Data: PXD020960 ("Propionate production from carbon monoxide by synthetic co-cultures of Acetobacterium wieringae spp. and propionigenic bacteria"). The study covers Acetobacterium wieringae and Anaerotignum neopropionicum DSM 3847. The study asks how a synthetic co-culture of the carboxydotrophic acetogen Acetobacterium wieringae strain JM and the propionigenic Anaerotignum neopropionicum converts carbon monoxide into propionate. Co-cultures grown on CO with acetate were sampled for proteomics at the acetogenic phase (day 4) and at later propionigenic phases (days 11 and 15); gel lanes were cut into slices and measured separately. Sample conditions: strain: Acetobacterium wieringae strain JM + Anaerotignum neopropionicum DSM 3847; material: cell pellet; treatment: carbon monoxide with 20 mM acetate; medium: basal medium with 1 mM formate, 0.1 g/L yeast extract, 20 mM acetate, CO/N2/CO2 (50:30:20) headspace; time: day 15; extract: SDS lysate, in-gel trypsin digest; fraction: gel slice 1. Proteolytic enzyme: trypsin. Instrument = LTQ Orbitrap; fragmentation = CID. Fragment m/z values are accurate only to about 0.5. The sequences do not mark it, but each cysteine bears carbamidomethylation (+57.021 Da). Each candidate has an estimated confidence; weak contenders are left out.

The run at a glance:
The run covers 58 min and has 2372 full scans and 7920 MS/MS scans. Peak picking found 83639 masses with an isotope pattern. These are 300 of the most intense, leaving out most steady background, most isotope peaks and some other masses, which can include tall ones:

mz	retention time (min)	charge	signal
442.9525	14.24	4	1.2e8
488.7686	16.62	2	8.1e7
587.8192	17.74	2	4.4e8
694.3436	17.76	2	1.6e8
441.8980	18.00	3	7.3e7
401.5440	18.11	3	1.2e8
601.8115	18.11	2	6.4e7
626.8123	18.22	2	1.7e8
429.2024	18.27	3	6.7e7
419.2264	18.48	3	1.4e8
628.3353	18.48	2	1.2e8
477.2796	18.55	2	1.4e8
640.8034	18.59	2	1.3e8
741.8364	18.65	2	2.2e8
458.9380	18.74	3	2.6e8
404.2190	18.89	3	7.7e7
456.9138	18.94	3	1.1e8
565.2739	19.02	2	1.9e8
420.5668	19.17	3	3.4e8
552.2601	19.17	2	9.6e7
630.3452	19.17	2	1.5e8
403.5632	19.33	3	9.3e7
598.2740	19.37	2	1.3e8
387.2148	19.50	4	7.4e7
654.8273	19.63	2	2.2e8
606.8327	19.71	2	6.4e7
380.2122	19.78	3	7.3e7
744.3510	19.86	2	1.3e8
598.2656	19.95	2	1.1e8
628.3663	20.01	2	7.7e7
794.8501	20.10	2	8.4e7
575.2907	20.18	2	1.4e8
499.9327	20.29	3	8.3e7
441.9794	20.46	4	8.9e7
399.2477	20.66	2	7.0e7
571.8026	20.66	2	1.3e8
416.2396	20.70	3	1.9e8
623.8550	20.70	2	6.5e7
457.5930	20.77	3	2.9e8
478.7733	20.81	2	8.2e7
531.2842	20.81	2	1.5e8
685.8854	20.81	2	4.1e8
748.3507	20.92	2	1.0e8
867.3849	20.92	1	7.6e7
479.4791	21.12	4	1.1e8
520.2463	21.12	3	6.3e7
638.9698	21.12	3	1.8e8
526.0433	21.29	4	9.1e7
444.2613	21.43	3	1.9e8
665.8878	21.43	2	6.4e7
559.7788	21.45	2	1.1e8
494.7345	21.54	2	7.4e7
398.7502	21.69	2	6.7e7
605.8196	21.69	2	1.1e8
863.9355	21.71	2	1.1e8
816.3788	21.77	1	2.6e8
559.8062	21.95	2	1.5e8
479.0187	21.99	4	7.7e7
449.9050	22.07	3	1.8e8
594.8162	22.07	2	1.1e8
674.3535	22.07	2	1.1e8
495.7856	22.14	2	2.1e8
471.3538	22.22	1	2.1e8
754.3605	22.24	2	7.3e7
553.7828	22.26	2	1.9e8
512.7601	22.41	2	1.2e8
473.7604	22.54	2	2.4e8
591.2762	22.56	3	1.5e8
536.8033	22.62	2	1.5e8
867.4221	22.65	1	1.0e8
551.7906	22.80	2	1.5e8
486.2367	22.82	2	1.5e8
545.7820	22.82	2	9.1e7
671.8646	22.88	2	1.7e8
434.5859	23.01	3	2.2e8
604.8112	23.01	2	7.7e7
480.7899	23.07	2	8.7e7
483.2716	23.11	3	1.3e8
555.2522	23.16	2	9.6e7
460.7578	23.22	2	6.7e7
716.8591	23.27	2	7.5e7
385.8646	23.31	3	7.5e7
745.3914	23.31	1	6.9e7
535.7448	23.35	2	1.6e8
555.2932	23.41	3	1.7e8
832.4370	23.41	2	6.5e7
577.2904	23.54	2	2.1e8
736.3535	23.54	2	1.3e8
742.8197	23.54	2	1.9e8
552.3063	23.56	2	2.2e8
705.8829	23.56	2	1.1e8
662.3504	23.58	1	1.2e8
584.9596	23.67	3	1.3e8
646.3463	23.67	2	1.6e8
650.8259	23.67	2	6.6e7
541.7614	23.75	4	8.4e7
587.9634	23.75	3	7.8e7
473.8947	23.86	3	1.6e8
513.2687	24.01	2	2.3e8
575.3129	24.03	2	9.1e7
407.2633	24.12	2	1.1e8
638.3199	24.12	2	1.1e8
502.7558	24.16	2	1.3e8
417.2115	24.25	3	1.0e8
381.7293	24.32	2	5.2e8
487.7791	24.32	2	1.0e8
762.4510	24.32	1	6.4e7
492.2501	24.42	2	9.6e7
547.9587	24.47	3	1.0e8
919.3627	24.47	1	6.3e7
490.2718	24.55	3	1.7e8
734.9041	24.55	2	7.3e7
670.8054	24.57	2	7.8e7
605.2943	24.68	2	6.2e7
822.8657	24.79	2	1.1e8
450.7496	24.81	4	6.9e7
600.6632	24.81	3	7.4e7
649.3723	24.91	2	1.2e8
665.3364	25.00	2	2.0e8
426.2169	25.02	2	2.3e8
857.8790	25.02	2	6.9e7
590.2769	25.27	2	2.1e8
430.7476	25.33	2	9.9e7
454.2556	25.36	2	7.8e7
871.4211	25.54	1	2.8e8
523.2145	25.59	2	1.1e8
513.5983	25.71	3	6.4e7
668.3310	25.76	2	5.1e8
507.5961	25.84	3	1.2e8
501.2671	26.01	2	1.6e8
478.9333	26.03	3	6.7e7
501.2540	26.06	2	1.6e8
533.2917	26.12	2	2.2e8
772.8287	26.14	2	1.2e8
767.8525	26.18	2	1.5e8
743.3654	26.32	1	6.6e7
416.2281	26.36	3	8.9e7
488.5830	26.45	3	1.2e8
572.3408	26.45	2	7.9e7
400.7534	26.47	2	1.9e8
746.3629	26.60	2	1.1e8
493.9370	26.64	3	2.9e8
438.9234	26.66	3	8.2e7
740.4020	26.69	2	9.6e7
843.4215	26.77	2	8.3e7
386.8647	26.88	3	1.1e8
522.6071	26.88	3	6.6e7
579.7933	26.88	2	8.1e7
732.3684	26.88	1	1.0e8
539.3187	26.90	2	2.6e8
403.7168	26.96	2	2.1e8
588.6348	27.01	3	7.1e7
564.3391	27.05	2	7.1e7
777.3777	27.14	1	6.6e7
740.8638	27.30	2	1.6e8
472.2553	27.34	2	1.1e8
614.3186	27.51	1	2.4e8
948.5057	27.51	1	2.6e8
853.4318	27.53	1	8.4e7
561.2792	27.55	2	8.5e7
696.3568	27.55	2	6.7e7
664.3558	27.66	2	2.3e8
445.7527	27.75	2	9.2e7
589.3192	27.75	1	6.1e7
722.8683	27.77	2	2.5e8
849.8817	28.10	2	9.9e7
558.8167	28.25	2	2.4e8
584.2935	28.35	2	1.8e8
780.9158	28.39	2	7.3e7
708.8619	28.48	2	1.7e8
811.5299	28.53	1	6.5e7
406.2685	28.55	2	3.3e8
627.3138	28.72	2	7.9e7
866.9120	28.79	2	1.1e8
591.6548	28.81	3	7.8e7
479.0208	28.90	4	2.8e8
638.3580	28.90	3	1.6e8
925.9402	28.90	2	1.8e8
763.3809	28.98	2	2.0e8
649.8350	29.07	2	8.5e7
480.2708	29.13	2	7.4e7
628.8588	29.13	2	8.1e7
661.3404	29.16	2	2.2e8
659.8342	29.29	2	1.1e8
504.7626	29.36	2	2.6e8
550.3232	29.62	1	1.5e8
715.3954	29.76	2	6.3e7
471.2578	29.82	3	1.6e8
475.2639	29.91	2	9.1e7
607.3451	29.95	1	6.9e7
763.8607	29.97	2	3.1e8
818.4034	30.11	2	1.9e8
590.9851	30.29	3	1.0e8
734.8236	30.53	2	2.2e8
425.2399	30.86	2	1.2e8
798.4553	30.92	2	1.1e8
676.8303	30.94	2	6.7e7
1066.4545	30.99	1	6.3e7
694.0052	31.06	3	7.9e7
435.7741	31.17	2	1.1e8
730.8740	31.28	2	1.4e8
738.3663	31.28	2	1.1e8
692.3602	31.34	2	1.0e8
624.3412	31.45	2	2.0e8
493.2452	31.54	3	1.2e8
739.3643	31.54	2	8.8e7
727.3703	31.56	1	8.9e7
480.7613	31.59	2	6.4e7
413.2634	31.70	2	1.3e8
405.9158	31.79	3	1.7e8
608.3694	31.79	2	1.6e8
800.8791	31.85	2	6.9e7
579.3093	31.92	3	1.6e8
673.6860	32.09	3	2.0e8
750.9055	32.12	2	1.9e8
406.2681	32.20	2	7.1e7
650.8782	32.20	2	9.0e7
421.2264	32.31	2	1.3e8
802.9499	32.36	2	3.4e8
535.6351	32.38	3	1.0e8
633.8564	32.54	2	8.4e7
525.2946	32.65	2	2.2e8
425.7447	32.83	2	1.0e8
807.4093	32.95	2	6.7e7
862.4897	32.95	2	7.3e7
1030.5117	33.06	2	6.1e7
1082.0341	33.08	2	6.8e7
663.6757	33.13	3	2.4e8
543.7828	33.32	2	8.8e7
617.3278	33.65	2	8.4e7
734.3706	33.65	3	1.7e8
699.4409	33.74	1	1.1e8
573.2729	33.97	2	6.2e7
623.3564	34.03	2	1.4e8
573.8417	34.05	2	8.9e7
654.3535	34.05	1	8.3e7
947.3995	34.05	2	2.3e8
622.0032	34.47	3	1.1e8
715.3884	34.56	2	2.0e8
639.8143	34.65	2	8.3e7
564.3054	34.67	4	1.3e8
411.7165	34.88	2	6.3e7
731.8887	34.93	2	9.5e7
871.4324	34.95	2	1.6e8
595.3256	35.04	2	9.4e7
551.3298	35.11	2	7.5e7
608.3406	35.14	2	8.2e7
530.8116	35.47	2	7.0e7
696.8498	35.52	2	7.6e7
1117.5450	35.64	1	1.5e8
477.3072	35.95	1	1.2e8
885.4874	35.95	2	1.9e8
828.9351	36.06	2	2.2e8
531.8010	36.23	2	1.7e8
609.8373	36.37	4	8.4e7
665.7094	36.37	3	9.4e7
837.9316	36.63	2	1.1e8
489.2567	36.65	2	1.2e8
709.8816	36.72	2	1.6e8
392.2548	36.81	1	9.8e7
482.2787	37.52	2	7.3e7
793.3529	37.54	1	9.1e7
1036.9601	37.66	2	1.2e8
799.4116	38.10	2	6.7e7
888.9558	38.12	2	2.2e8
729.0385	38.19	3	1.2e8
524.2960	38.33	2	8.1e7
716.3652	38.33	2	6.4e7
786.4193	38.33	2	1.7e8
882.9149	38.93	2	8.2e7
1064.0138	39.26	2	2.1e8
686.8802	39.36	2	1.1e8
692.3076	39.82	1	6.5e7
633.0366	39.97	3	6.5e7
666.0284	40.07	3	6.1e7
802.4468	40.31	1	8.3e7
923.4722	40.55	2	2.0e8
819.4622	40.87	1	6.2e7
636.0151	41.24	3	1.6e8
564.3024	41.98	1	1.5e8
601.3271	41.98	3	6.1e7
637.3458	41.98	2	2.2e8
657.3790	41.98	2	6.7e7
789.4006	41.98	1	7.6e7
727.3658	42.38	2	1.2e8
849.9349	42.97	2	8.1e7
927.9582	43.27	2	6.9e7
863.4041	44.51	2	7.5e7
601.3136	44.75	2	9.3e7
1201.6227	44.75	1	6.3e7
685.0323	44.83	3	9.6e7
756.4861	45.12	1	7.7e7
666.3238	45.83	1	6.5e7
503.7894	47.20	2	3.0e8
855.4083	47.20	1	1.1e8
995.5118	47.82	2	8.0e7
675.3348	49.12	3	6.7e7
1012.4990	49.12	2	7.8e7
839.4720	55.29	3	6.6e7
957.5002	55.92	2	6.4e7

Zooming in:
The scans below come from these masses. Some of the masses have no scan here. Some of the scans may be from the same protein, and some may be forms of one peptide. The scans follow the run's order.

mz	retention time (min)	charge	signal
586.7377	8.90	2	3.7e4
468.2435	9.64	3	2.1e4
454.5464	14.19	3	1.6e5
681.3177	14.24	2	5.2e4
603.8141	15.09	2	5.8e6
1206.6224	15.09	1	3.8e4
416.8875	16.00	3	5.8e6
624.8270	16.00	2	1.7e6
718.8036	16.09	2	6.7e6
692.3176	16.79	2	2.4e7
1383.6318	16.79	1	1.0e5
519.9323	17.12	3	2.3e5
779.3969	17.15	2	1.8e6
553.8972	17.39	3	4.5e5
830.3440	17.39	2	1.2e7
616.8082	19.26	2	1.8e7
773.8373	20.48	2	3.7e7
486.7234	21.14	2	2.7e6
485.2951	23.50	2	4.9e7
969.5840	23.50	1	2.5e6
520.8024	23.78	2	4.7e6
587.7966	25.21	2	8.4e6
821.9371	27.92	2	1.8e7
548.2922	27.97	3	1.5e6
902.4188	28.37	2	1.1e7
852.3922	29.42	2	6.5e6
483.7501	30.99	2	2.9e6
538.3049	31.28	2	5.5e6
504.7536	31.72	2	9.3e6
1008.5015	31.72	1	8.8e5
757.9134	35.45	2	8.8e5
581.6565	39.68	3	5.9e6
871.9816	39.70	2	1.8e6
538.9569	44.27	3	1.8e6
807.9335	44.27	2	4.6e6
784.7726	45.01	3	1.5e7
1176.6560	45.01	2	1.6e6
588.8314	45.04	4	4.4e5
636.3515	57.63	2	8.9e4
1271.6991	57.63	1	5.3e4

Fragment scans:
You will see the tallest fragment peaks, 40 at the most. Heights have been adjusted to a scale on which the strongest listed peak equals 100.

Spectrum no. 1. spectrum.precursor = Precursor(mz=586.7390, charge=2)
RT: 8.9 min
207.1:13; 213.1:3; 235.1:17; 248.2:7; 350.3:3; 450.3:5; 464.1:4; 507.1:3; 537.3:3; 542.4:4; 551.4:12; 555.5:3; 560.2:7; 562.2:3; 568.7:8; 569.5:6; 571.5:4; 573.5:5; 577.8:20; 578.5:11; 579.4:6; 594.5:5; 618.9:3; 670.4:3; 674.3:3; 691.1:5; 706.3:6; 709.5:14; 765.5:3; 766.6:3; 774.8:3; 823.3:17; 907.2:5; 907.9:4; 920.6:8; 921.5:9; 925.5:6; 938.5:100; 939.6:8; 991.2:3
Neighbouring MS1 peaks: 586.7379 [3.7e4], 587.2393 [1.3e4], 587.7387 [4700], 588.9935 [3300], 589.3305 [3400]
Best hit: AYDNDGSSDTK, probability 0.99
Protein: Endo-1,4-beta-xylanase A (xynA1_1, A0A136WID8, Anaerotignum neopropionicum)
Assigned peaks: y9 (938.5); precursor-18(2+) (577.8); y8 (823.3); b2 (235.1); y7 (709.5); a2 (207.1); y10(2+) or a5 (551.4); y9-17 (921.5); y9 M+1 (939.6); y2 (248.2); b7-17 (706.3); b9 (925.5); y4 (450.3); y6 (594.5); b4 (464.1); y5 (537.3); b3 (350.3); b5-17 (562.2)

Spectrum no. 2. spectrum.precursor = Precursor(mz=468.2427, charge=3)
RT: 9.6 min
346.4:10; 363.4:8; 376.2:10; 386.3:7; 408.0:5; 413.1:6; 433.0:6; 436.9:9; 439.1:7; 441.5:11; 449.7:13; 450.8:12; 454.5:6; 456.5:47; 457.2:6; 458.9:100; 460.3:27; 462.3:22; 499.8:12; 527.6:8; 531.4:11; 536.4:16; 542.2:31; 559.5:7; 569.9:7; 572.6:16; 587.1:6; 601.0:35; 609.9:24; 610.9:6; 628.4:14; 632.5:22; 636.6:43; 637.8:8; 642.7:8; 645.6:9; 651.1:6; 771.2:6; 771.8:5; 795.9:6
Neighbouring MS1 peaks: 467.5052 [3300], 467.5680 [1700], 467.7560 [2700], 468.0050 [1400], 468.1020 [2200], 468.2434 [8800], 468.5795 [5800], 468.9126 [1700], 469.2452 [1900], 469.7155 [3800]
Best hit: LAKEEAETANQAK, probability 0.99
Protein: Stage 0 sporulation protein A homolog (LNN31_12365, A0ABY6HAP3, Acetobacterium wieringae)
Assigned peaks: y12-18(2+) (636.6); y11-18(2+) (601.0); y4 (460.3); y11(2+) (609.9); precursor-18(3+) (462.3); y6 (632.5); y5 (531.4); y3 (346.4); b8(2+) (436.9); y12(2+) (645.6); b7(2+) (386.3)

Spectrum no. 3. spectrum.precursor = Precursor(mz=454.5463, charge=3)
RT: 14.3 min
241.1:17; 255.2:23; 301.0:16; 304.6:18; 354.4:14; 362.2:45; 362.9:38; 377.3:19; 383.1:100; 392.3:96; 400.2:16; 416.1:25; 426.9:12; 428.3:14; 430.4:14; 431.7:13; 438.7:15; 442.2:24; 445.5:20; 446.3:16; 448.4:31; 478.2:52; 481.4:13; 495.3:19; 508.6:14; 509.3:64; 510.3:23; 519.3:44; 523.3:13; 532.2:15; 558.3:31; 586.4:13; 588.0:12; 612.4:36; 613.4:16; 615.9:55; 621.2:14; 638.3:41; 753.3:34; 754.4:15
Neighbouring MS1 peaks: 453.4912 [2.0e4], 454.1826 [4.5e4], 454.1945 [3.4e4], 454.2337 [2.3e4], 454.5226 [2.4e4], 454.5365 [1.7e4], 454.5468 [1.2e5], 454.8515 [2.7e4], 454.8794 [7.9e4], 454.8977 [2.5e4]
Best hit: MDGKAPANMEAAR, probability 0.90
Protein: Endo-1,4-beta-xylanase A (xynA1_1, A0A136WID8, Anaerotignum neopropionicum)
Assigned peaks: y12(2+) (615.9); y11(2+) (558.3); b6(2+) (301.0); y8(2+) (430.4); y4-18 (428.3); b10(2+) (523.3)

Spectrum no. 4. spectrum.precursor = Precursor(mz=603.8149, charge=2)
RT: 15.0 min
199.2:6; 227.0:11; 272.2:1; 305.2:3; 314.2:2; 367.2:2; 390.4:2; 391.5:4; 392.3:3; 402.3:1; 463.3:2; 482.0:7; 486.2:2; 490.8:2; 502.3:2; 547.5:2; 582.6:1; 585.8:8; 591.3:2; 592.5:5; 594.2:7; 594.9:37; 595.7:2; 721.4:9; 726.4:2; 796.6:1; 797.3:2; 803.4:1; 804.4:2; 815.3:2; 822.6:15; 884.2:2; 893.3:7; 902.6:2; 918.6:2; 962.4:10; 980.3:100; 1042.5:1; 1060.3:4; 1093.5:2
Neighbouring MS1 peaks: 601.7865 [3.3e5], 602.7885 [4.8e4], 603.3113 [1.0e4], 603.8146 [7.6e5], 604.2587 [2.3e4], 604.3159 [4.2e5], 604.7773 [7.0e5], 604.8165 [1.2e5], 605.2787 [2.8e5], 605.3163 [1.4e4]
Best hit: IISATEEASGTK, probability 0.99
Protein: Endo-1,4-beta-xylanase A (xynA1_1, A0A136WID8, Anaerotignum neopropionicum)
Assigned peaks: y10 (980.3); precursor-18(2+) (594.9); y8 (822.6); b2 (227.0); y10-18 (962.4); y7 (721.4); y9 (893.3); a2 (199.2); y6 (592.5); y3 (305.2); y5 (463.3); b8 (815.3); y10(2+) (490.8); b5 (486.2); y11(2+) (547.5); y11 (1093.5); b3 (314.2); b4-18 (367.2); b9 (902.6)

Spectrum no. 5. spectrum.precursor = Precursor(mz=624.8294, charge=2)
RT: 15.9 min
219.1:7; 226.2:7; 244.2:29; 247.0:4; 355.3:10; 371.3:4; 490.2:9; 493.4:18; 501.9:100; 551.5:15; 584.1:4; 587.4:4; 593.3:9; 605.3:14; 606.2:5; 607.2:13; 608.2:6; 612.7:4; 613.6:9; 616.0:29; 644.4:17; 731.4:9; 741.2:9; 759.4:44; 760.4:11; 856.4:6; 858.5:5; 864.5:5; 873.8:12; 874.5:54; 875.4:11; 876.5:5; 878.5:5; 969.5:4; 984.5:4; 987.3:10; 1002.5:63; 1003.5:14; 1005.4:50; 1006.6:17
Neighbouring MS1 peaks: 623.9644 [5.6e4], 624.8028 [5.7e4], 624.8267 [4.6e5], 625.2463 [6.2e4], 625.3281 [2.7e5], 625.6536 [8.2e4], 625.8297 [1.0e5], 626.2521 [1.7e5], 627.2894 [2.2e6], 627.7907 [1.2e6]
Best hit: FVKDDGTIEPK, probability 0.99
Protein: Endo-1,4-beta-xylanase A (xynA1_1, A0A136WID8, Anaerotignum neopropionicum)
Assigned peaks: y9(2+) (501.9); y9 (1002.5); y8 (874.5); b9 (1005.4); y7 (759.4); y2 (244.2); precursor-18(2+) (616.0); y6 (644.4); b9 M+1 (1006.6); y10(2+) (551.5); b5 (605.3); y9 M+1 (1003.5); y8 M+1 (875.4); y7 M+1 (760.4); b4 (490.2); y2-18 (226.2); a2 (219.1); y8-18 (856.4); b5 M+1 (606.2); b8-18 (858.5); b8 (876.5); y7-18(2+) (371.3); y5 (587.4); y9-18 (984.5)

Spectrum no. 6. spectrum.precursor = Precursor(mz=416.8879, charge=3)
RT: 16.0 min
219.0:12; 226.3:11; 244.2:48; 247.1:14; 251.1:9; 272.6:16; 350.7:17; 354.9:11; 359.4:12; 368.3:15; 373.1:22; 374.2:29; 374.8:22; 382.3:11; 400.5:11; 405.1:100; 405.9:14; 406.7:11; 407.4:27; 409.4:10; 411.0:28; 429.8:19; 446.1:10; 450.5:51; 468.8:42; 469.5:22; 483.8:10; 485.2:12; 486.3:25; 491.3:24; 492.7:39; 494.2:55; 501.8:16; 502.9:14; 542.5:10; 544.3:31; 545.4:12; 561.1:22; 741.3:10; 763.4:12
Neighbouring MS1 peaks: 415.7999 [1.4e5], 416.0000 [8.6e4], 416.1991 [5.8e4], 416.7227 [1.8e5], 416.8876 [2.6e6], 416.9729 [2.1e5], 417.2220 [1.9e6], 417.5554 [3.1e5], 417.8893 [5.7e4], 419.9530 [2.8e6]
Best hit: FVKDDGTIEPK, probability 0.99
Protein: Endo-1,4-beta-xylanase A (xynA1_1, A0A136WID8, Anaerotignum neopropionicum)
Assigned peaks: b9-18(2+) (494.2); y2 (244.2); y9-18(2+) (492.7); precursor-18(3+) (411.0); y4 (486.3); y3 or b7-18(2+) (373.1); y9(2+) (501.8); b2 (247.1); b7 (763.4); b7(2+) (382.3)

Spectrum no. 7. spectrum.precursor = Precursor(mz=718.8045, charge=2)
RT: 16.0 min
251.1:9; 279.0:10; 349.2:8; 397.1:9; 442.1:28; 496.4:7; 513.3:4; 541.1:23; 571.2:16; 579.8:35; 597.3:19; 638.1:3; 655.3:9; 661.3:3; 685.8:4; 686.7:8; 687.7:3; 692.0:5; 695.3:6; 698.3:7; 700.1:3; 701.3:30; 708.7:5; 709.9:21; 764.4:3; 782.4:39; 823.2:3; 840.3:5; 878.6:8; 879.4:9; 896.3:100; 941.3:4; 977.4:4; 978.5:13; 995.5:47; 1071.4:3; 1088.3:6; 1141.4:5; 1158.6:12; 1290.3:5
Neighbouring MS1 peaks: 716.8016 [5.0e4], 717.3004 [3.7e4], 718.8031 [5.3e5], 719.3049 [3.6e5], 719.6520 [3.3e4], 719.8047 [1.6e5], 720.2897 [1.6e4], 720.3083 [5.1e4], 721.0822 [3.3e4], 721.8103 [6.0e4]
Best hit: DYYVNGQTM[Oxidation]SDK, probability 0.99
Protein: Endo-1,4-beta-xylanase A (xynA1_1, A0A136WID8, Anaerotignum neopropionicum)
Assigned peaks: y8 (896.3); y9 (995.5); y7 (782.4); y10(2+) (579.8); b3 (442.1); b4 (541.1); precursor-18(2+) (709.9); y5 (597.3); y9-17 (978.5); y10 (1158.6); b2 (279.0); b5 (655.3); a2 (251.1); y8-17 (879.4); y3 (349.2); y8-18 (878.6); y4 (496.4); b9 (1088.3); b6-17 (695.3); y10-17 (1141.4); b7 (840.3); b11 (1290.3); y9-18 (977.4); a4 (513.3); b8 (941.3); y11(2+) (661.3); b5-17 (638.1); b7-17 (823.2); b9-17 (1071.4); y7-18 (764.4)

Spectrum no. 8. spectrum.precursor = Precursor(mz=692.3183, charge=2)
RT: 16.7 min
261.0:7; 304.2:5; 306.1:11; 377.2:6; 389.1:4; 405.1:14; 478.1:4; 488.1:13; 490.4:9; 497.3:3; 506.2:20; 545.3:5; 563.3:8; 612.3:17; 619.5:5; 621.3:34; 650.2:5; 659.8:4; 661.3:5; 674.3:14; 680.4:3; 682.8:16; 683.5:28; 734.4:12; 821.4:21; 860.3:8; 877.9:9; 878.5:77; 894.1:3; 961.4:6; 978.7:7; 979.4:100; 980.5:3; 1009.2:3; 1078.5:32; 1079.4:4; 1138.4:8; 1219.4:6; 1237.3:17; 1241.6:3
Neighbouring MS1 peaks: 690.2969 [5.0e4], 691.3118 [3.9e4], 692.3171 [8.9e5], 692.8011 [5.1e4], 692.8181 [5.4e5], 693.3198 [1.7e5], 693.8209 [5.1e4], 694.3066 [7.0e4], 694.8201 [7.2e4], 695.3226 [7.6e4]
Best hit: AAYVTGSDEDEVK, probability 0.99
Protein: Endo-1,4-beta-xylanase A (xynA1_1, A0A136WID8, Anaerotignum neopropionicum)
Assigned peaks: y9 (979.4); y8 (878.5); y11(2+) (621.3); y10 (1078.5); precursor-18(2+) (683.5); y7 (821.4); b5 (506.2); b12 (1237.3); y11-18(2+) (612.3); b4 (405.1); b5-18 (488.1); y6 (734.4); b3 (306.1); y4 or y9(2+) (490.4); y8-18 (860.3); b6 (563.3); b11 (1138.4); y9-18 (961.4); a4 (377.2); b12-18 (1219.4); b6-18 (545.3); b7 (650.2); y10 M+1 (1079.4); a5 (478.1); y11 (1241.6); y9 M+1 (980.5); b10 (1009.2)

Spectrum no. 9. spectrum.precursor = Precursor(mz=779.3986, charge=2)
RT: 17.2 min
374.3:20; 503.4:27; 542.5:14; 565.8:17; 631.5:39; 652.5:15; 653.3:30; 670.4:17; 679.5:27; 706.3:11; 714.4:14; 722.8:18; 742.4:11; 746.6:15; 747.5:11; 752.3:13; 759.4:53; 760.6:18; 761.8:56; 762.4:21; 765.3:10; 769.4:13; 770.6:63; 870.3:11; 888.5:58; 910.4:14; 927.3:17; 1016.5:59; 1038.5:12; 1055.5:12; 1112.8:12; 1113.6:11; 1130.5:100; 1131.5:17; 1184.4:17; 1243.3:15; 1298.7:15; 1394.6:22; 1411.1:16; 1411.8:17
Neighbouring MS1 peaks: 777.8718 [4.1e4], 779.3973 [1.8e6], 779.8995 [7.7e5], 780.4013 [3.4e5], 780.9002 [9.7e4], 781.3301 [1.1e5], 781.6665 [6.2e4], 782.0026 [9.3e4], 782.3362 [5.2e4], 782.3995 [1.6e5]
Best hit: LSNLNQEQQENIK, probability 0.99
Protein: Stage 0 sporulation protein A homolog (LNN31_12365, A0ABY6HAP3, Acetobacterium wieringae)
Assigned peaks: y9 (1130.5); precursor-18(2+) (770.6); y8 (1016.5); y7 (888.5); y6 (759.4); y5 (631.5); b6-17 (653.3); y4 (503.4); y11(2+) (679.5); b12-17 (1394.6); y3 (374.3); y12(2+) (722.8); y6 M+1 (760.6); b6 (670.4); b8 (927.3); b12 (1411.8); y9(2+) (565.8); y9 M+1 (1131.5); b10 (1184.4); b11 (1298.7); b6-18 (652.5); b8-17 (910.4); b5 (542.5); b9-17 (1038.5); b9 (1055.5); y6-17 (742.4)

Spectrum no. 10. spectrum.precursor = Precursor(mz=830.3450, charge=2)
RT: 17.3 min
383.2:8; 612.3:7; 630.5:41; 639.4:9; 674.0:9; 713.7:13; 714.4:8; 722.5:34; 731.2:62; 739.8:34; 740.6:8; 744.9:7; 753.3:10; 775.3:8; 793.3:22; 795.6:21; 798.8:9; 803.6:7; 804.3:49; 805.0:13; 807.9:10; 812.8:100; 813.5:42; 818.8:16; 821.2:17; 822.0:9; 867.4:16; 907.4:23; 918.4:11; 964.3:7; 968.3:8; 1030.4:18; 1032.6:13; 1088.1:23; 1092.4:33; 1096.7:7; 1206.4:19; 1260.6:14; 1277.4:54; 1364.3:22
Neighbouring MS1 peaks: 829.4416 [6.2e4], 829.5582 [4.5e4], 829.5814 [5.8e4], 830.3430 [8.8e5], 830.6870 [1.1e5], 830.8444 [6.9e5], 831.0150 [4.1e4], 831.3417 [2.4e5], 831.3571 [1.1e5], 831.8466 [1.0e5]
Best hit: GNGHTYYNGQNASNY, probability 0.99
Protein: Endo-1,4-beta-xylanase A (xynA1_1, A0A136WID8, Anaerotignum neopropionicum)
Assigned peaks: b12 (1277.4); b14(2+) (739.8); b10 (1092.4); b8 (907.4); b7 (793.3); b13 (1364.3); b11 (1206.4); y9 (1030.4); precursor-18(2+) (821.2); y8 (867.4); b12-17 (1260.6); y7 (753.3); b12(2+) (639.4); y3 (383.2); b7-18 (775.3); b6-18 (612.3); y13(2+) (744.9); b9 (964.3)

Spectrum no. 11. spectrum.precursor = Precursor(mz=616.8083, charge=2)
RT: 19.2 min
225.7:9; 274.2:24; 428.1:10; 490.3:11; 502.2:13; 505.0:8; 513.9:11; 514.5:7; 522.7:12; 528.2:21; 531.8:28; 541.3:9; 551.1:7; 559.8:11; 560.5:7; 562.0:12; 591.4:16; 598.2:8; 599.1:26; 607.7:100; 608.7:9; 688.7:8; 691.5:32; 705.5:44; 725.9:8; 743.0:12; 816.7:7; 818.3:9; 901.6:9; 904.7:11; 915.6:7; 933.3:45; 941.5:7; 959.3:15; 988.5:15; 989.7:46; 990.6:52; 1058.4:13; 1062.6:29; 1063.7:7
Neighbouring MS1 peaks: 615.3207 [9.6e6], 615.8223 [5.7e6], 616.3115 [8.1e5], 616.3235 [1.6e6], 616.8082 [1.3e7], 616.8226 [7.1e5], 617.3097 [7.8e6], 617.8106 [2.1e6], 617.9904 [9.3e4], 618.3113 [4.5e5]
Best hit: AVEDLNTTDVR, probability 0.99
Protein: CO-methylating acetyl-CoA synthase (cdhC, A0A5D0WUM4, Acetobacterium wieringae)
Assigned peaks: precursor-18(2+) (607.7); y8 (933.3); y6 (705.5); y9 (1062.6); y9(2+) (531.8); y2 (274.2); b5 (528.2); y5 (591.4); b9 (959.3); b10 (1058.4); y4 (490.3); y7 (818.3); y9 M+1 (1063.7); b9-18 (941.5); y8-18 (915.6)

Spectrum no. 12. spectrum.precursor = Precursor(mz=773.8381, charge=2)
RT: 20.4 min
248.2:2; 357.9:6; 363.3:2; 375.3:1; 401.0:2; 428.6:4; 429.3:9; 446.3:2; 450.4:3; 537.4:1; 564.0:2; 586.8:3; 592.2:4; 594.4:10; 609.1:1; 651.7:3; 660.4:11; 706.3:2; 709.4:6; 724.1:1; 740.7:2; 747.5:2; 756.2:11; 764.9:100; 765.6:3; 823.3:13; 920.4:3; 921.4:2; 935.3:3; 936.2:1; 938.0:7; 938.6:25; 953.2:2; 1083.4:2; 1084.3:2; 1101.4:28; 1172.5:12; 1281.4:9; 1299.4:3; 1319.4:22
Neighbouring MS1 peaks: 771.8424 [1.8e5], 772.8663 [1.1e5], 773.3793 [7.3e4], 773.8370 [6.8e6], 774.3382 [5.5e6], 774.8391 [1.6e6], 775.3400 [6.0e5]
Against scan 1, the neutral mass is about 374.20 Da heavier. Recurring here: that scan's y2, y4, y6, y7, y8 and y9. Moved by the same mass: scan 1's b9 to 1299.4 (b12 here).
Best hit: QVFAYDNDGSSDTK, probability 0.99
Protein: Endo-1,4-beta-xylanase A (xynA1_1, A0A136WID8, Anaerotignum neopropionicum)
Assigned peaks: precursor-18(2+) (764.9); y10 (1101.4); y9 (938.6); y12 (1319.4); y8 (823.3); y11 (1172.5); y12(2+) (660.4); y6 (594.4); b12-18 (1281.4); b4-17 (429.3); y7 (709.4); b5-17 (592.2); y11(2+) (586.8); b12 (1299.4); y9-18 (920.4); b8-18 (935.3); y4 (450.4); y2 (248.2); b6-18 (706.3); y10-18 (1083.4); b8-18 M+1 (936.2); b3 (375.3)

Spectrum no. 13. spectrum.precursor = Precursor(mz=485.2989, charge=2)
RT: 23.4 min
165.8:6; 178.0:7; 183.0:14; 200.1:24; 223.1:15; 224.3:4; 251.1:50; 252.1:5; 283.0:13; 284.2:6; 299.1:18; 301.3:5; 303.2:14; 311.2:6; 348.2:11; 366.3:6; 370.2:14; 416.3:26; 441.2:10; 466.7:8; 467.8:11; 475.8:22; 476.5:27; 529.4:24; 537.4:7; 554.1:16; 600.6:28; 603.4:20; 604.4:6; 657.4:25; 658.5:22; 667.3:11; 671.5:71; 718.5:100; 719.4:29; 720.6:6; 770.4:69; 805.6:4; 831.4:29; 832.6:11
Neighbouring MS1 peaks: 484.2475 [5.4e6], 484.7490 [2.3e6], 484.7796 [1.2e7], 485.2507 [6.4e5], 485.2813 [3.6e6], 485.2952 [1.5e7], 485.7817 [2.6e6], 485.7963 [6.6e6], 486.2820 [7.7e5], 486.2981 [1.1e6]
Best hit: AQVAAILQR, probability 0.99
Protein: Endo-1,4-beta-xylanase A (xynA1_1, A0A136WID8, Anaerotignum neopropionicum)
Assigned peaks: y6 (671.5); y7 (770.4); y5 (600.6); precursor-18(2+) (476.5); y3 (416.3); b2 (200.1); y4 (529.4); b3 (299.1); b6 (554.1); b2-17 (183.0); y2 (303.2); b4 (370.2); b7 (667.3); b5 (441.2); b6-17 (537.4)

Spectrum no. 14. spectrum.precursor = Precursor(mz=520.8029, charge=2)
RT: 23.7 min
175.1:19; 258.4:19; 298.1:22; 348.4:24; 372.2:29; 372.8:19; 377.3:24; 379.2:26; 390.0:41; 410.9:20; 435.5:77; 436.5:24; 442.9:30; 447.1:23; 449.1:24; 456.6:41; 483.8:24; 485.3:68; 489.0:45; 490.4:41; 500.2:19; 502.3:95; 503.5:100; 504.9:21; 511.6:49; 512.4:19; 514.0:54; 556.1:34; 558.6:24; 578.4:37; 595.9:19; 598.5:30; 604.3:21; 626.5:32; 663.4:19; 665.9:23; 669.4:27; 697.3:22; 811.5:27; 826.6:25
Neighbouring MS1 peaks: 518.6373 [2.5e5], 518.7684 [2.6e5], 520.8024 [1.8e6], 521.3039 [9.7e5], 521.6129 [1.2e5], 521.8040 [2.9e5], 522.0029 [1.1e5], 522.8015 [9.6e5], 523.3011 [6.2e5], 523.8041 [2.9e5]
Best hit: VDEVLIPQK, probability 0.99
Protein: Endo-1,4-beta-xylanase A (xynA1_1, A0A136WID8, Anaerotignum neopropionicum)
Assigned peaks: y4 (485.3); precursor-18(2+) (511.6); b5 (556.1); y5 (598.5); y3 (372.2); b6 (669.4); y7 (826.6); y6 (697.3)

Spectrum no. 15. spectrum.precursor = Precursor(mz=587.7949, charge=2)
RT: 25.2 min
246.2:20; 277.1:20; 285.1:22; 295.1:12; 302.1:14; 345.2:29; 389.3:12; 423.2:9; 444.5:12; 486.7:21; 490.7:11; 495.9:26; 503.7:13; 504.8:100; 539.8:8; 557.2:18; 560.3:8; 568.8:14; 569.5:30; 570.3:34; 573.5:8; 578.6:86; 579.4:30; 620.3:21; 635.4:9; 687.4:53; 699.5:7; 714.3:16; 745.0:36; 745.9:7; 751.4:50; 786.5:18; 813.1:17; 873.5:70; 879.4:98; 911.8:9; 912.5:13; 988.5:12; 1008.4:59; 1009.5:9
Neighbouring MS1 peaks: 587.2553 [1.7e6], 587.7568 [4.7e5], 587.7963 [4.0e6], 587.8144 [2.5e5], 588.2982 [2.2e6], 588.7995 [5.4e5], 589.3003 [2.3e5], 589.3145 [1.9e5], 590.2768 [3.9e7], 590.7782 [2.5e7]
Best hit: WDSVNEVVAR, probability 0.99
Protein: CO-methylating acetyl-CoA synthase (cdhC, A0A5D0WUM4, Acetobacterium wieringae)
Assigned peaks: precursor-18(2+) (578.6); y8 (873.5); y6 (687.4); y3 (345.2); b2-17 (285.1); y2 (246.2); y7 (786.5); b6-17 (714.3); b2 (302.1); b3 (389.3); y9 (988.5); y4 (444.5); y5 (573.5)

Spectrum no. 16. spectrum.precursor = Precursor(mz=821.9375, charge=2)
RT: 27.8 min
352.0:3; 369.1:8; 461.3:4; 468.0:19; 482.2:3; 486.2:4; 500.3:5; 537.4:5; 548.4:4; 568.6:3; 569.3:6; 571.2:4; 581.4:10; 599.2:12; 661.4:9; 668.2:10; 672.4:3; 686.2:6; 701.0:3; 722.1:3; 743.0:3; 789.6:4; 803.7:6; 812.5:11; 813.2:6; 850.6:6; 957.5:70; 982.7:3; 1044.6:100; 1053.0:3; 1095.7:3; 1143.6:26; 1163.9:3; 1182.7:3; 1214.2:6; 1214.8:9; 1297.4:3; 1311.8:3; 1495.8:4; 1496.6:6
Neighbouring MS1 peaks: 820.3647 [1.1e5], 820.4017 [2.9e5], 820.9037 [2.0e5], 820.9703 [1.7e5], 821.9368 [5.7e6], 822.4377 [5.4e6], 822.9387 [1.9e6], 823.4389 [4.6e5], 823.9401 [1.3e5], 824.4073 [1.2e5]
Best hit: ISVEAVSPAQLSDAQK, probability 0.99
Protein: Endo-1,4-beta-xylanase A (xynA1_1, A0A136WID8, Anaerotignum neopropionicum)
Assigned peaks: y10 (1044.6); y9 (957.5); y11 (1143.6); b6 (599.2); precursor-18(2+) (812.5); b7-18 (668.2); b6-18 (581.4); y6 (661.4); y12 (1214.8); b7 (686.2); b5 (500.3); y4 (461.3); y5 (548.4); y7 (789.6); b10 (982.7); b12 (1182.7); y13(2+) (672.4); b11 (1095.7); b5-18 (482.2); y14(2+) (722.1)

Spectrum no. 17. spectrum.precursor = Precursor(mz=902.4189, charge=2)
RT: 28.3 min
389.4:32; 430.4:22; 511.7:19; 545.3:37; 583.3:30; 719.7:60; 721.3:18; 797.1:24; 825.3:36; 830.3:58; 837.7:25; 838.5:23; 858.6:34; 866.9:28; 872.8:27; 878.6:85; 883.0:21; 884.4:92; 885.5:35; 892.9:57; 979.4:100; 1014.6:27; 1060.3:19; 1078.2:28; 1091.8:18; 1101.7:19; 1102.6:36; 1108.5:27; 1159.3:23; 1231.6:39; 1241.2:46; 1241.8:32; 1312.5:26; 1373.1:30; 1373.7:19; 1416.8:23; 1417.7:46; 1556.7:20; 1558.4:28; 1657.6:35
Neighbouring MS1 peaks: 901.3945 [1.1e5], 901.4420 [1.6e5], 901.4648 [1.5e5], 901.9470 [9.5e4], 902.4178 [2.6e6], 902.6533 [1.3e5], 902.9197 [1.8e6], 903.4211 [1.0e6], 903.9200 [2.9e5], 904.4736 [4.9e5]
Relative to scan 8, the neutral mass is about 420.20 Da heavier. The peaks in common include that scan's y8, y9, y10 and y11. Shifted by that mass: scan 8's b4 to 825.3 (b8 here), b11 to 1558.4 (b15 here), b12 to 1657.6 (b16 here).
Best hit: SGIYAAYVTGSDEDEVK, probability 0.99
Protein: Endo-1,4-beta-xylanase A (xynA1_1, A0A136WID8, Anaerotignum neopropionicum)
Assigned peaks: y9 (979.4); y8 (878.6); y15(2+) (830.3); y11 (1241.2); b8 (825.3); b16 (1657.6); y16(2+) (858.6); y10 (1078.2); b15 (1558.4); y12 (1312.5); y10-18 (1060.3)

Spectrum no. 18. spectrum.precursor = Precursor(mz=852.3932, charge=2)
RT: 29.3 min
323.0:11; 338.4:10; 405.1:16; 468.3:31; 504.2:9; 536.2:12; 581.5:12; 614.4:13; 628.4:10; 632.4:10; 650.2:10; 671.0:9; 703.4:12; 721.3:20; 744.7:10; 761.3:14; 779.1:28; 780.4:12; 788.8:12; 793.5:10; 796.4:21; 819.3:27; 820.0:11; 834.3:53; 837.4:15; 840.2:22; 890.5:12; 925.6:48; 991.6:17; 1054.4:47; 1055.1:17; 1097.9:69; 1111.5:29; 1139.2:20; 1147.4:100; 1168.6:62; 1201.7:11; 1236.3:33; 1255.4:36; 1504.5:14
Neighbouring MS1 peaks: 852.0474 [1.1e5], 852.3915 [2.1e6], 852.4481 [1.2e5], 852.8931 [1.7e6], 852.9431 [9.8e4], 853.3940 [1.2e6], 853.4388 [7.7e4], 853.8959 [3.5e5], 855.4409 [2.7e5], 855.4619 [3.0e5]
Best hit: GYDLSGGEETNISSFK, probability 0.99
Protein: Endo-1,4-beta-xylanase A (xynA1_1, A0A136WID8, Anaerotignum neopropionicum)
Assigned peaks: y11 (1168.6); y8 (925.6); y9 (1054.4); y12 (1255.4); b12 (1236.3); y4 (468.3); y10 (1111.5); b8 (779.1); y7 (796.4); b8-18 (761.3); b5 (536.2); y5 (581.5); y12(2+) (628.4); b7 (650.2); b7-18 (632.4)

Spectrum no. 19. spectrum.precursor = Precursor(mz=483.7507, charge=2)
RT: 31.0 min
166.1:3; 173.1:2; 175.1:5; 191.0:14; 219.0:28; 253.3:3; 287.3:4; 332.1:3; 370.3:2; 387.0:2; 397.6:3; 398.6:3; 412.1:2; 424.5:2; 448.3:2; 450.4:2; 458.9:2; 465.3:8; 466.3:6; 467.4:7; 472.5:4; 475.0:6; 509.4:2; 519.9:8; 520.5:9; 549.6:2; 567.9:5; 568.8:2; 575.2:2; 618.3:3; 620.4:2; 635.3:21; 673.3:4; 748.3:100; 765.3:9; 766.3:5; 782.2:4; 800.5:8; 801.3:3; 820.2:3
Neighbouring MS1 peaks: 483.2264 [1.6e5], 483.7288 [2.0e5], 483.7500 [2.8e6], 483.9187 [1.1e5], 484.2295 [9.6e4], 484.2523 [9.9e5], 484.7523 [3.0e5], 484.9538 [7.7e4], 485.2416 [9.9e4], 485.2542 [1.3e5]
Best hit: AFIDPEFK, probability 0.99
Protein: 2,3-bisphosphoglycerate-independent phosphoglycerate mutase (gpmI, A0A5D0WPG1, Acetobacterium wieringae)
Assigned peaks: y6 (748.3); b2 (219.0); y5 (635.3); a2 (191.0); y4 (520.5); b6 (673.3); b7 (820.2); b3 (332.1); y5-17 (618.3)

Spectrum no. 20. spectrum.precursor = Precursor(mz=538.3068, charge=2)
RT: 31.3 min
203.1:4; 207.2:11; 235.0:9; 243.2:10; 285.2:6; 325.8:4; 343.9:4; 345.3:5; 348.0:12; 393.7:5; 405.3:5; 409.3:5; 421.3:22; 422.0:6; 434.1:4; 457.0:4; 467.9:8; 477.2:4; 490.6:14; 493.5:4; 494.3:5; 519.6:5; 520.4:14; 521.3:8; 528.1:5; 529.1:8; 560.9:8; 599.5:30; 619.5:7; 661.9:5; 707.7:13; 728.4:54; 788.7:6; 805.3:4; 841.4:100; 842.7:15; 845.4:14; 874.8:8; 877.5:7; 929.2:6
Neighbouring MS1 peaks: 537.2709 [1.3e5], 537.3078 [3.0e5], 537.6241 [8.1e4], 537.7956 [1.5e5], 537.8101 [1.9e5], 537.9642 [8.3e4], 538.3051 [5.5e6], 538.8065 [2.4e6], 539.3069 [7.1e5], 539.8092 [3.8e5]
Best hit: AYIEPELLK, probability 0.98
Protein: Glutamine--tRNA ligase (FXB42_09865, A0A5D0WJZ3, Acetobacterium wieringae)
Assigned peaks: y7 (841.4); y6 (728.4); y5 (599.5); y7(2+) (421.3); b3 (348.0); a2 (207.2); b2 (235.0); precursor-18(2+) (529.1); b8 (929.2); b4 (477.2)

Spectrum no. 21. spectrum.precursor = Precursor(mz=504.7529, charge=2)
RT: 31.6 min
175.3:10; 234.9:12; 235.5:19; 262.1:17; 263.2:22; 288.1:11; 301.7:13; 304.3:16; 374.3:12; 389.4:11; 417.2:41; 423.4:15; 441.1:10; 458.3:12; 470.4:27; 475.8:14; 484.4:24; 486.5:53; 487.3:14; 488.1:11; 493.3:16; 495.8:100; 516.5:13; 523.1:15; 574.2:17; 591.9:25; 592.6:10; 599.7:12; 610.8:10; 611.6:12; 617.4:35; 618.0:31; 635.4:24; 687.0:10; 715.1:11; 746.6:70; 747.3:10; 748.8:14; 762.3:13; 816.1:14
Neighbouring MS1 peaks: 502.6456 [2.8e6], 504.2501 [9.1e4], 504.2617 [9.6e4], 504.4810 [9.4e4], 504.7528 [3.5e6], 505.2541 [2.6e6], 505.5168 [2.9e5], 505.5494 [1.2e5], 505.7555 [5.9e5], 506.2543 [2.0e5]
Best hit: DFETVLER, probability 0.99
Protein: CO-methylating acetyl-CoA synthase (cdhC, A0A5D0WUM4, Acetobacterium wieringae)
Assigned peaks: precursor-18(2+) (495.8); y6 (746.6); y3 (417.2); y5 (617.4); b2 (263.2); y2 (304.3); b4 (493.3); y4 (516.5); b3-18 (374.3); y1 (175.3)

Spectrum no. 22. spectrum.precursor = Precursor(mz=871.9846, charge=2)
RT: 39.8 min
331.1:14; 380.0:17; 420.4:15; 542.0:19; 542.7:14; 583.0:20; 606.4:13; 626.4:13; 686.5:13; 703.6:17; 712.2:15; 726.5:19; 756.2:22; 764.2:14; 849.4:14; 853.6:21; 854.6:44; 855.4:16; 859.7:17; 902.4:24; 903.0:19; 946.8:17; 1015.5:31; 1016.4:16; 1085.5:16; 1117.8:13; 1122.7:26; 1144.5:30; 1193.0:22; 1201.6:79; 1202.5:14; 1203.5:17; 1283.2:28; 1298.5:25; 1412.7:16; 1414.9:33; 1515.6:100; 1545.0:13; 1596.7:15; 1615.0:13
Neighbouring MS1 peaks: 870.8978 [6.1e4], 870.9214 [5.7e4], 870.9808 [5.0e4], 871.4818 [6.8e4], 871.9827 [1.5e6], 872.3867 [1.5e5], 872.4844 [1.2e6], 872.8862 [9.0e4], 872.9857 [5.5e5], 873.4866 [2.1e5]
Best hit: KVTNVGELEEALELAK, probability 0.99
Protein: CO-methylating acetyl-CoA synthase (cdhC, A0A5D0WUM4, Acetobacterium wieringae)
Assigned peaks: y14 (1515.6); y11 (1201.6); y13 (1414.9); y9 (1015.5); y10 (1144.5); y8 (902.4); y7-17 (756.2); y9 M+1 (1016.4); b13 (1412.7); b15 (1596.7); y3 (331.1); y11 M+1 (1202.5); y6-18 (626.4); y15 (1615.0)

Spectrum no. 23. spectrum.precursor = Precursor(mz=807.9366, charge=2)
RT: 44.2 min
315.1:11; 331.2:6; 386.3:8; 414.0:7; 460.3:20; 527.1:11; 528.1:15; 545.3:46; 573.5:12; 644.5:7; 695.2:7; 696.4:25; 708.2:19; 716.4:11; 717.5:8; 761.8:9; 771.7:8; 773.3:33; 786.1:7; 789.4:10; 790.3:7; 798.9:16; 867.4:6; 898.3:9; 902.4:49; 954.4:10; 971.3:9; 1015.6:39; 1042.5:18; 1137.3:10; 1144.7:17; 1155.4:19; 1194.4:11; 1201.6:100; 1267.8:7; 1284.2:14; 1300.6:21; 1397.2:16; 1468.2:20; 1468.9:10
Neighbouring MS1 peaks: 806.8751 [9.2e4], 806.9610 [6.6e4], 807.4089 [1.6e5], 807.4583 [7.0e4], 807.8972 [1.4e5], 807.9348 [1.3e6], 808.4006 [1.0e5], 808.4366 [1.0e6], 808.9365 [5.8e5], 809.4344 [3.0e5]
Relative to scan 22, the neutral mass is about 128.10 Da lighter. The peaks in common include that scan's y3, y8, y9, y10 and y11. Shifted by that mass: that scan's b15 to 1468.9 (b14 here).
Best hit: VTNVGELEEALELAK, probability 0.99
Protein: CO-methylating acetyl-CoA synthase (cdhC, A0A5D0WUM4, Acetobacterium wieringae)
Assigned peaks: y11 (1201.6); y8 (902.4); y9 (1015.6); y7 (773.3); b7-17 (696.4); y12 (1300.6); y4 (460.3); b11 (1155.4); y13(2+) (708.2); b10 (1042.5); y10 (1144.7); precursor-18(2+) (798.9); y5 (573.5); b3 (315.1); b9-17 (954.4); b14 (1468.9); b9 (971.3); a4 (386.3); y6 (644.5); b7-18 (695.2); b4 (414.0); b12-17 (1267.8); y3 (331.2)

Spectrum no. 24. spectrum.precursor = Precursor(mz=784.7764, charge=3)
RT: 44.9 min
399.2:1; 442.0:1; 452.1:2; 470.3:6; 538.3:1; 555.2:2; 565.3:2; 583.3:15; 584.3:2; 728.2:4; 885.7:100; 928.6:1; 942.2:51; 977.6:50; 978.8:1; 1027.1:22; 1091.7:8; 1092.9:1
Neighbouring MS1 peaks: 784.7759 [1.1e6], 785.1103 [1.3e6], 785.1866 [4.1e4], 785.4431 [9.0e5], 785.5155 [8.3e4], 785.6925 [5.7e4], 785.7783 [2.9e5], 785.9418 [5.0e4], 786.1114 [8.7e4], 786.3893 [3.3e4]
Best hit: GLEVALPEGTVTLDKEALAAVAGK, probability 0.60
Protein: Endo-1,4-beta-xylanase A (xynA1_1, A0A136WID8, Anaerotignum neopropionicum), if the peptide is right
Assigned peaks: y18(2+) (885.7); y19(2+) (942.2); y20(2+) (977.6); y21(2+) (1027.1); b6 (583.3); y22(2+) (1091.7); b5 (470.3); y22(3+) (728.2); b6-18 (565.3); b4 (399.2)

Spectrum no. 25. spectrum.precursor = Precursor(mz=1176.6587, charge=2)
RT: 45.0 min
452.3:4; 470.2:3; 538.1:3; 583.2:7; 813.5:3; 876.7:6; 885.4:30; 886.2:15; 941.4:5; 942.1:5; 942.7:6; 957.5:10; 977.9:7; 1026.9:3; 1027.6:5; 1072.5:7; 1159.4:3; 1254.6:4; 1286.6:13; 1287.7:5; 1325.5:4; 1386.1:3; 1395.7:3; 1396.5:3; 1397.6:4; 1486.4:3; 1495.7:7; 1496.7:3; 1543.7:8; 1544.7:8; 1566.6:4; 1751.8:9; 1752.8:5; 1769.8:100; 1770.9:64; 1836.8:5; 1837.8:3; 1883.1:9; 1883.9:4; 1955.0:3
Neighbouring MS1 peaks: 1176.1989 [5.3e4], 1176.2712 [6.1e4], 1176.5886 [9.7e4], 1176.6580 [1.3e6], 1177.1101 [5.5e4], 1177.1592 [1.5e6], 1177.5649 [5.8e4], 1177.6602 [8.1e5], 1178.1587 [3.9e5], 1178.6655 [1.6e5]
Best hit: GLEVALPEGTVTLDKEALAAVAGK, probability 0.90
Protein: Endo-1,4-beta-xylanase A (xynA1_1, A0A136WID8, Anaerotignum neopropionicum)
Assigned peaks: y18 (1769.8); y18 M+1 (1770.9); y18(2+) (885.4); y13 (1286.6); y10 (957.5); y19 (1883.1); y18-18 (1751.8); y16 (1543.7); y16 M+1 (1544.7); b6 (583.2); y20(2+) (977.9); a15 (1495.7); y11 (1072.5); y19(2+) (942.1); y13 M+1 (1287.7); b18 (1836.8); b5-18 (452.3); b14 (1395.7); b5 (470.2); b14 M+1 (1396.5); y21(2+) (1026.9); b18 M+1 (1837.8)

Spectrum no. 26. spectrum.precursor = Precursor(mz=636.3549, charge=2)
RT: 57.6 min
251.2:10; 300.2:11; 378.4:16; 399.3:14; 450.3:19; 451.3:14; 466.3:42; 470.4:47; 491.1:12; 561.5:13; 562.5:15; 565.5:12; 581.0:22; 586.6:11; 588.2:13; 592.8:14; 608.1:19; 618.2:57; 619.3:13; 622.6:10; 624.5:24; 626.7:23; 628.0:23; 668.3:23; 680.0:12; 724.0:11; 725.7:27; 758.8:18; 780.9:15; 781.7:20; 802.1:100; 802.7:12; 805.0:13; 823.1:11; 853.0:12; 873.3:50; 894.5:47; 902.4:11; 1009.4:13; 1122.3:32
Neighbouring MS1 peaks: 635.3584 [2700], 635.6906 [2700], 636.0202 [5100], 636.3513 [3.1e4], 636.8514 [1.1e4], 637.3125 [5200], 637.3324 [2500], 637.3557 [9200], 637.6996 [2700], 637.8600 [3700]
Best hit: LADVAPTLLDLM, probability 0.90
Protein: 2,3-bisphosphoglycerate-independent phosphoglycerate mutase (gpmI, A0A5D0WPG1, Acetobacterium wieringae)
Assigned peaks: y7 (802.1); y8 (873.3); b9 (894.5); b5 (470.4); b7 (668.3); y3 (378.4); b4 (399.3); b10 (1009.4); y4 (491.1); b3 (300.2)

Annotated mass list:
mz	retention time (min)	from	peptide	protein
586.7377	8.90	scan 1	AYDNDGSSDTK	Endo-1,4-beta-xylanase A (A0A136WID8)
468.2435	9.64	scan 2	LAKEEAETANQAK	Stage 0 sporulation protein A homolog (A0ABY6HAP3)
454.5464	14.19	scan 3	MDGKAPANMEAAR	Endo-1,4-beta-xylanase A (A0A136WID8)
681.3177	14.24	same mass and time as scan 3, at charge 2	MDGKAPANMEAAR	Endo-1,4-beta-xylanase A (A0A136WID8)
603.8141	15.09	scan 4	IISATEEASGTK	Endo-1,4-beta-xylanase A (A0A136WID8)
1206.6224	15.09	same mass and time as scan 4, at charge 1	IISATEEASGTK	Endo-1,4-beta-xylanase A (A0A136WID8)
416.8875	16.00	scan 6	FVKDDGTIEPK	Endo-1,4-beta-xylanase A (A0A136WID8)
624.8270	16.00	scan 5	FVKDDGTIEPK	Endo-1,4-beta-xylanase A (A0A136WID8)
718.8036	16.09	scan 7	DYYVNGQTM[Oxidation]SDK	Endo-1,4-beta-xylanase A (A0A136WID8)
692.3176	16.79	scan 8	AAYVTGSDEDEVK	Endo-1,4-beta-xylanase A (A0A136WID8)
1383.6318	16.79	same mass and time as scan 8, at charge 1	AAYVTGSDEDEVK	Endo-1,4-beta-xylanase A (A0A136WID8)
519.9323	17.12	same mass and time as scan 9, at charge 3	LSNLNQEQQENIK	Stage 0 sporulation protein A homolog (A0ABY6HAP3)
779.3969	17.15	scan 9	LSNLNQEQQENIK	Stage 0 sporulation protein A homolog (A0ABY6HAP3)
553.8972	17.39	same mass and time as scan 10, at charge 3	GNGHTYYNGQNASNY	Endo-1,4-beta-xylanase A (A0A136WID8)
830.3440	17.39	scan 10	GNGHTYYNGQNASNY	Endo-1,4-beta-xylanase A (A0A136WID8)
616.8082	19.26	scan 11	AVEDLNTTDVR	cdhC
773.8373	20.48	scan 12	QVFAYDNDGSSDTK	Endo-1,4-beta-xylanase A (A0A136WID8)
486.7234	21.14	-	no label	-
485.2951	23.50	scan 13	AQVAAILQR	Endo-1,4-beta-xylanase A (A0A136WID8)
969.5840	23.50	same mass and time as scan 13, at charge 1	AQVAAILQR	Endo-1,4-beta-xylanase A (A0A136WID8)
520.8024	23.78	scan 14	VDEVLIPQK	Endo-1,4-beta-xylanase A (A0A136WID8)
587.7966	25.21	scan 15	WDSVNEVVAR	cdhC
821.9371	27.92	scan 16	ISVEAVSPAQLSDAQK	Endo-1,4-beta-xylanase A (A0A136WID8)
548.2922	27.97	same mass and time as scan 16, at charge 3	ISVEAVSPAQLSDAQK	Endo-1,4-beta-xylanase A (A0A136WID8)
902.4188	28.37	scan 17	SGIYAAYVTGSDEDEVK	Endo-1,4-beta-xylanase A (A0A136WID8)
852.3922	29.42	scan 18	GYDLSGGEETNISSFK	Endo-1,4-beta-xylanase A (A0A136WID8)
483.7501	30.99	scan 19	AFIDPEFK	gpmI
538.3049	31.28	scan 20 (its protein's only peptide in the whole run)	AYIEPELLK	Glutamine--tRNA ligase (A0A5D0WJZ3) (rests on one peptide)
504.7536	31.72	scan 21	DFETVLER	cdhC
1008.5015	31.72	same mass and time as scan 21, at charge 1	DFETVLER	cdhC
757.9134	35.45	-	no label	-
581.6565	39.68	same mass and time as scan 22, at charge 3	KVTNVGELEEALELAK	cdhC
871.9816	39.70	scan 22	KVTNVGELEEALELAK	cdhC
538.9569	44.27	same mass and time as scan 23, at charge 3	VTNVGELEEALELAK	cdhC
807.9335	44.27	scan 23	VTNVGELEEALELAK	cdhC
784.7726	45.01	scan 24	GLEVALPEGTVTLDKEALAAVAGK (uncertain)	Endo-1,4-beta-xylanase A (A0A136WID8), if the peptide is right
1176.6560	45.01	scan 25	GLEVALPEGTVTLDKEALAAVAGK	Endo-1,4-beta-xylanase A (A0A136WID8)
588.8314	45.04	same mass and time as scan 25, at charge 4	GLEVALPEGTVTLDKEALAAVAGK	Endo-1,4-beta-xylanase A (A0A136WID8)
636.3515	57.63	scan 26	LADVAPTLLDLM	gpmI
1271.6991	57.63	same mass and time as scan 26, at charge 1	LADVAPTLLDLM	gpmI

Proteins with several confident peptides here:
- Scans 1, 3, 4, 5, 6, 7, 8, 10, 12, 13, 14, 16, 17, 18 and 25: 14 peptides of Endo-1,4-beta-xylanase A (xynA1_1, A0A136WID8, Anaerotignum neopropionicum). These scans cover residues 1026-1037, 1046-1091, 1197-1241, 1246-1261, 1314-1324, 1400-1412, 1447-1462 and 1500-1508 of its 1515 residues. Scan 24 may belong here too.
- Scans 2 and 9: 2 peptides of Stage 0 sporulation protein A homolog (LNN31_12365, A0ABY6HAP3, Acetobacterium wieringae). These scans cover residues 522-534 and 561-573 of its 1018 residues.
- Scans 11, 15, 21, 22 and 23: 5 peptides of CO-methylating acetyl-CoA synthase (cdhC, A0A5D0WUM4, Acetobacterium wieringae). These scans cover residues 56-71, 113-123, 392-399 and 559-568 of its 724 residues.
- Scans 19 and 26: 2 peptides of 2,3-bisphosphoglycerate-independent phosphoglycerate mutase (gpmI, A0A5D0WPG1, Acetobacterium wieringae). These scans cover residues 268-275 and 483-494 of its 511 residues.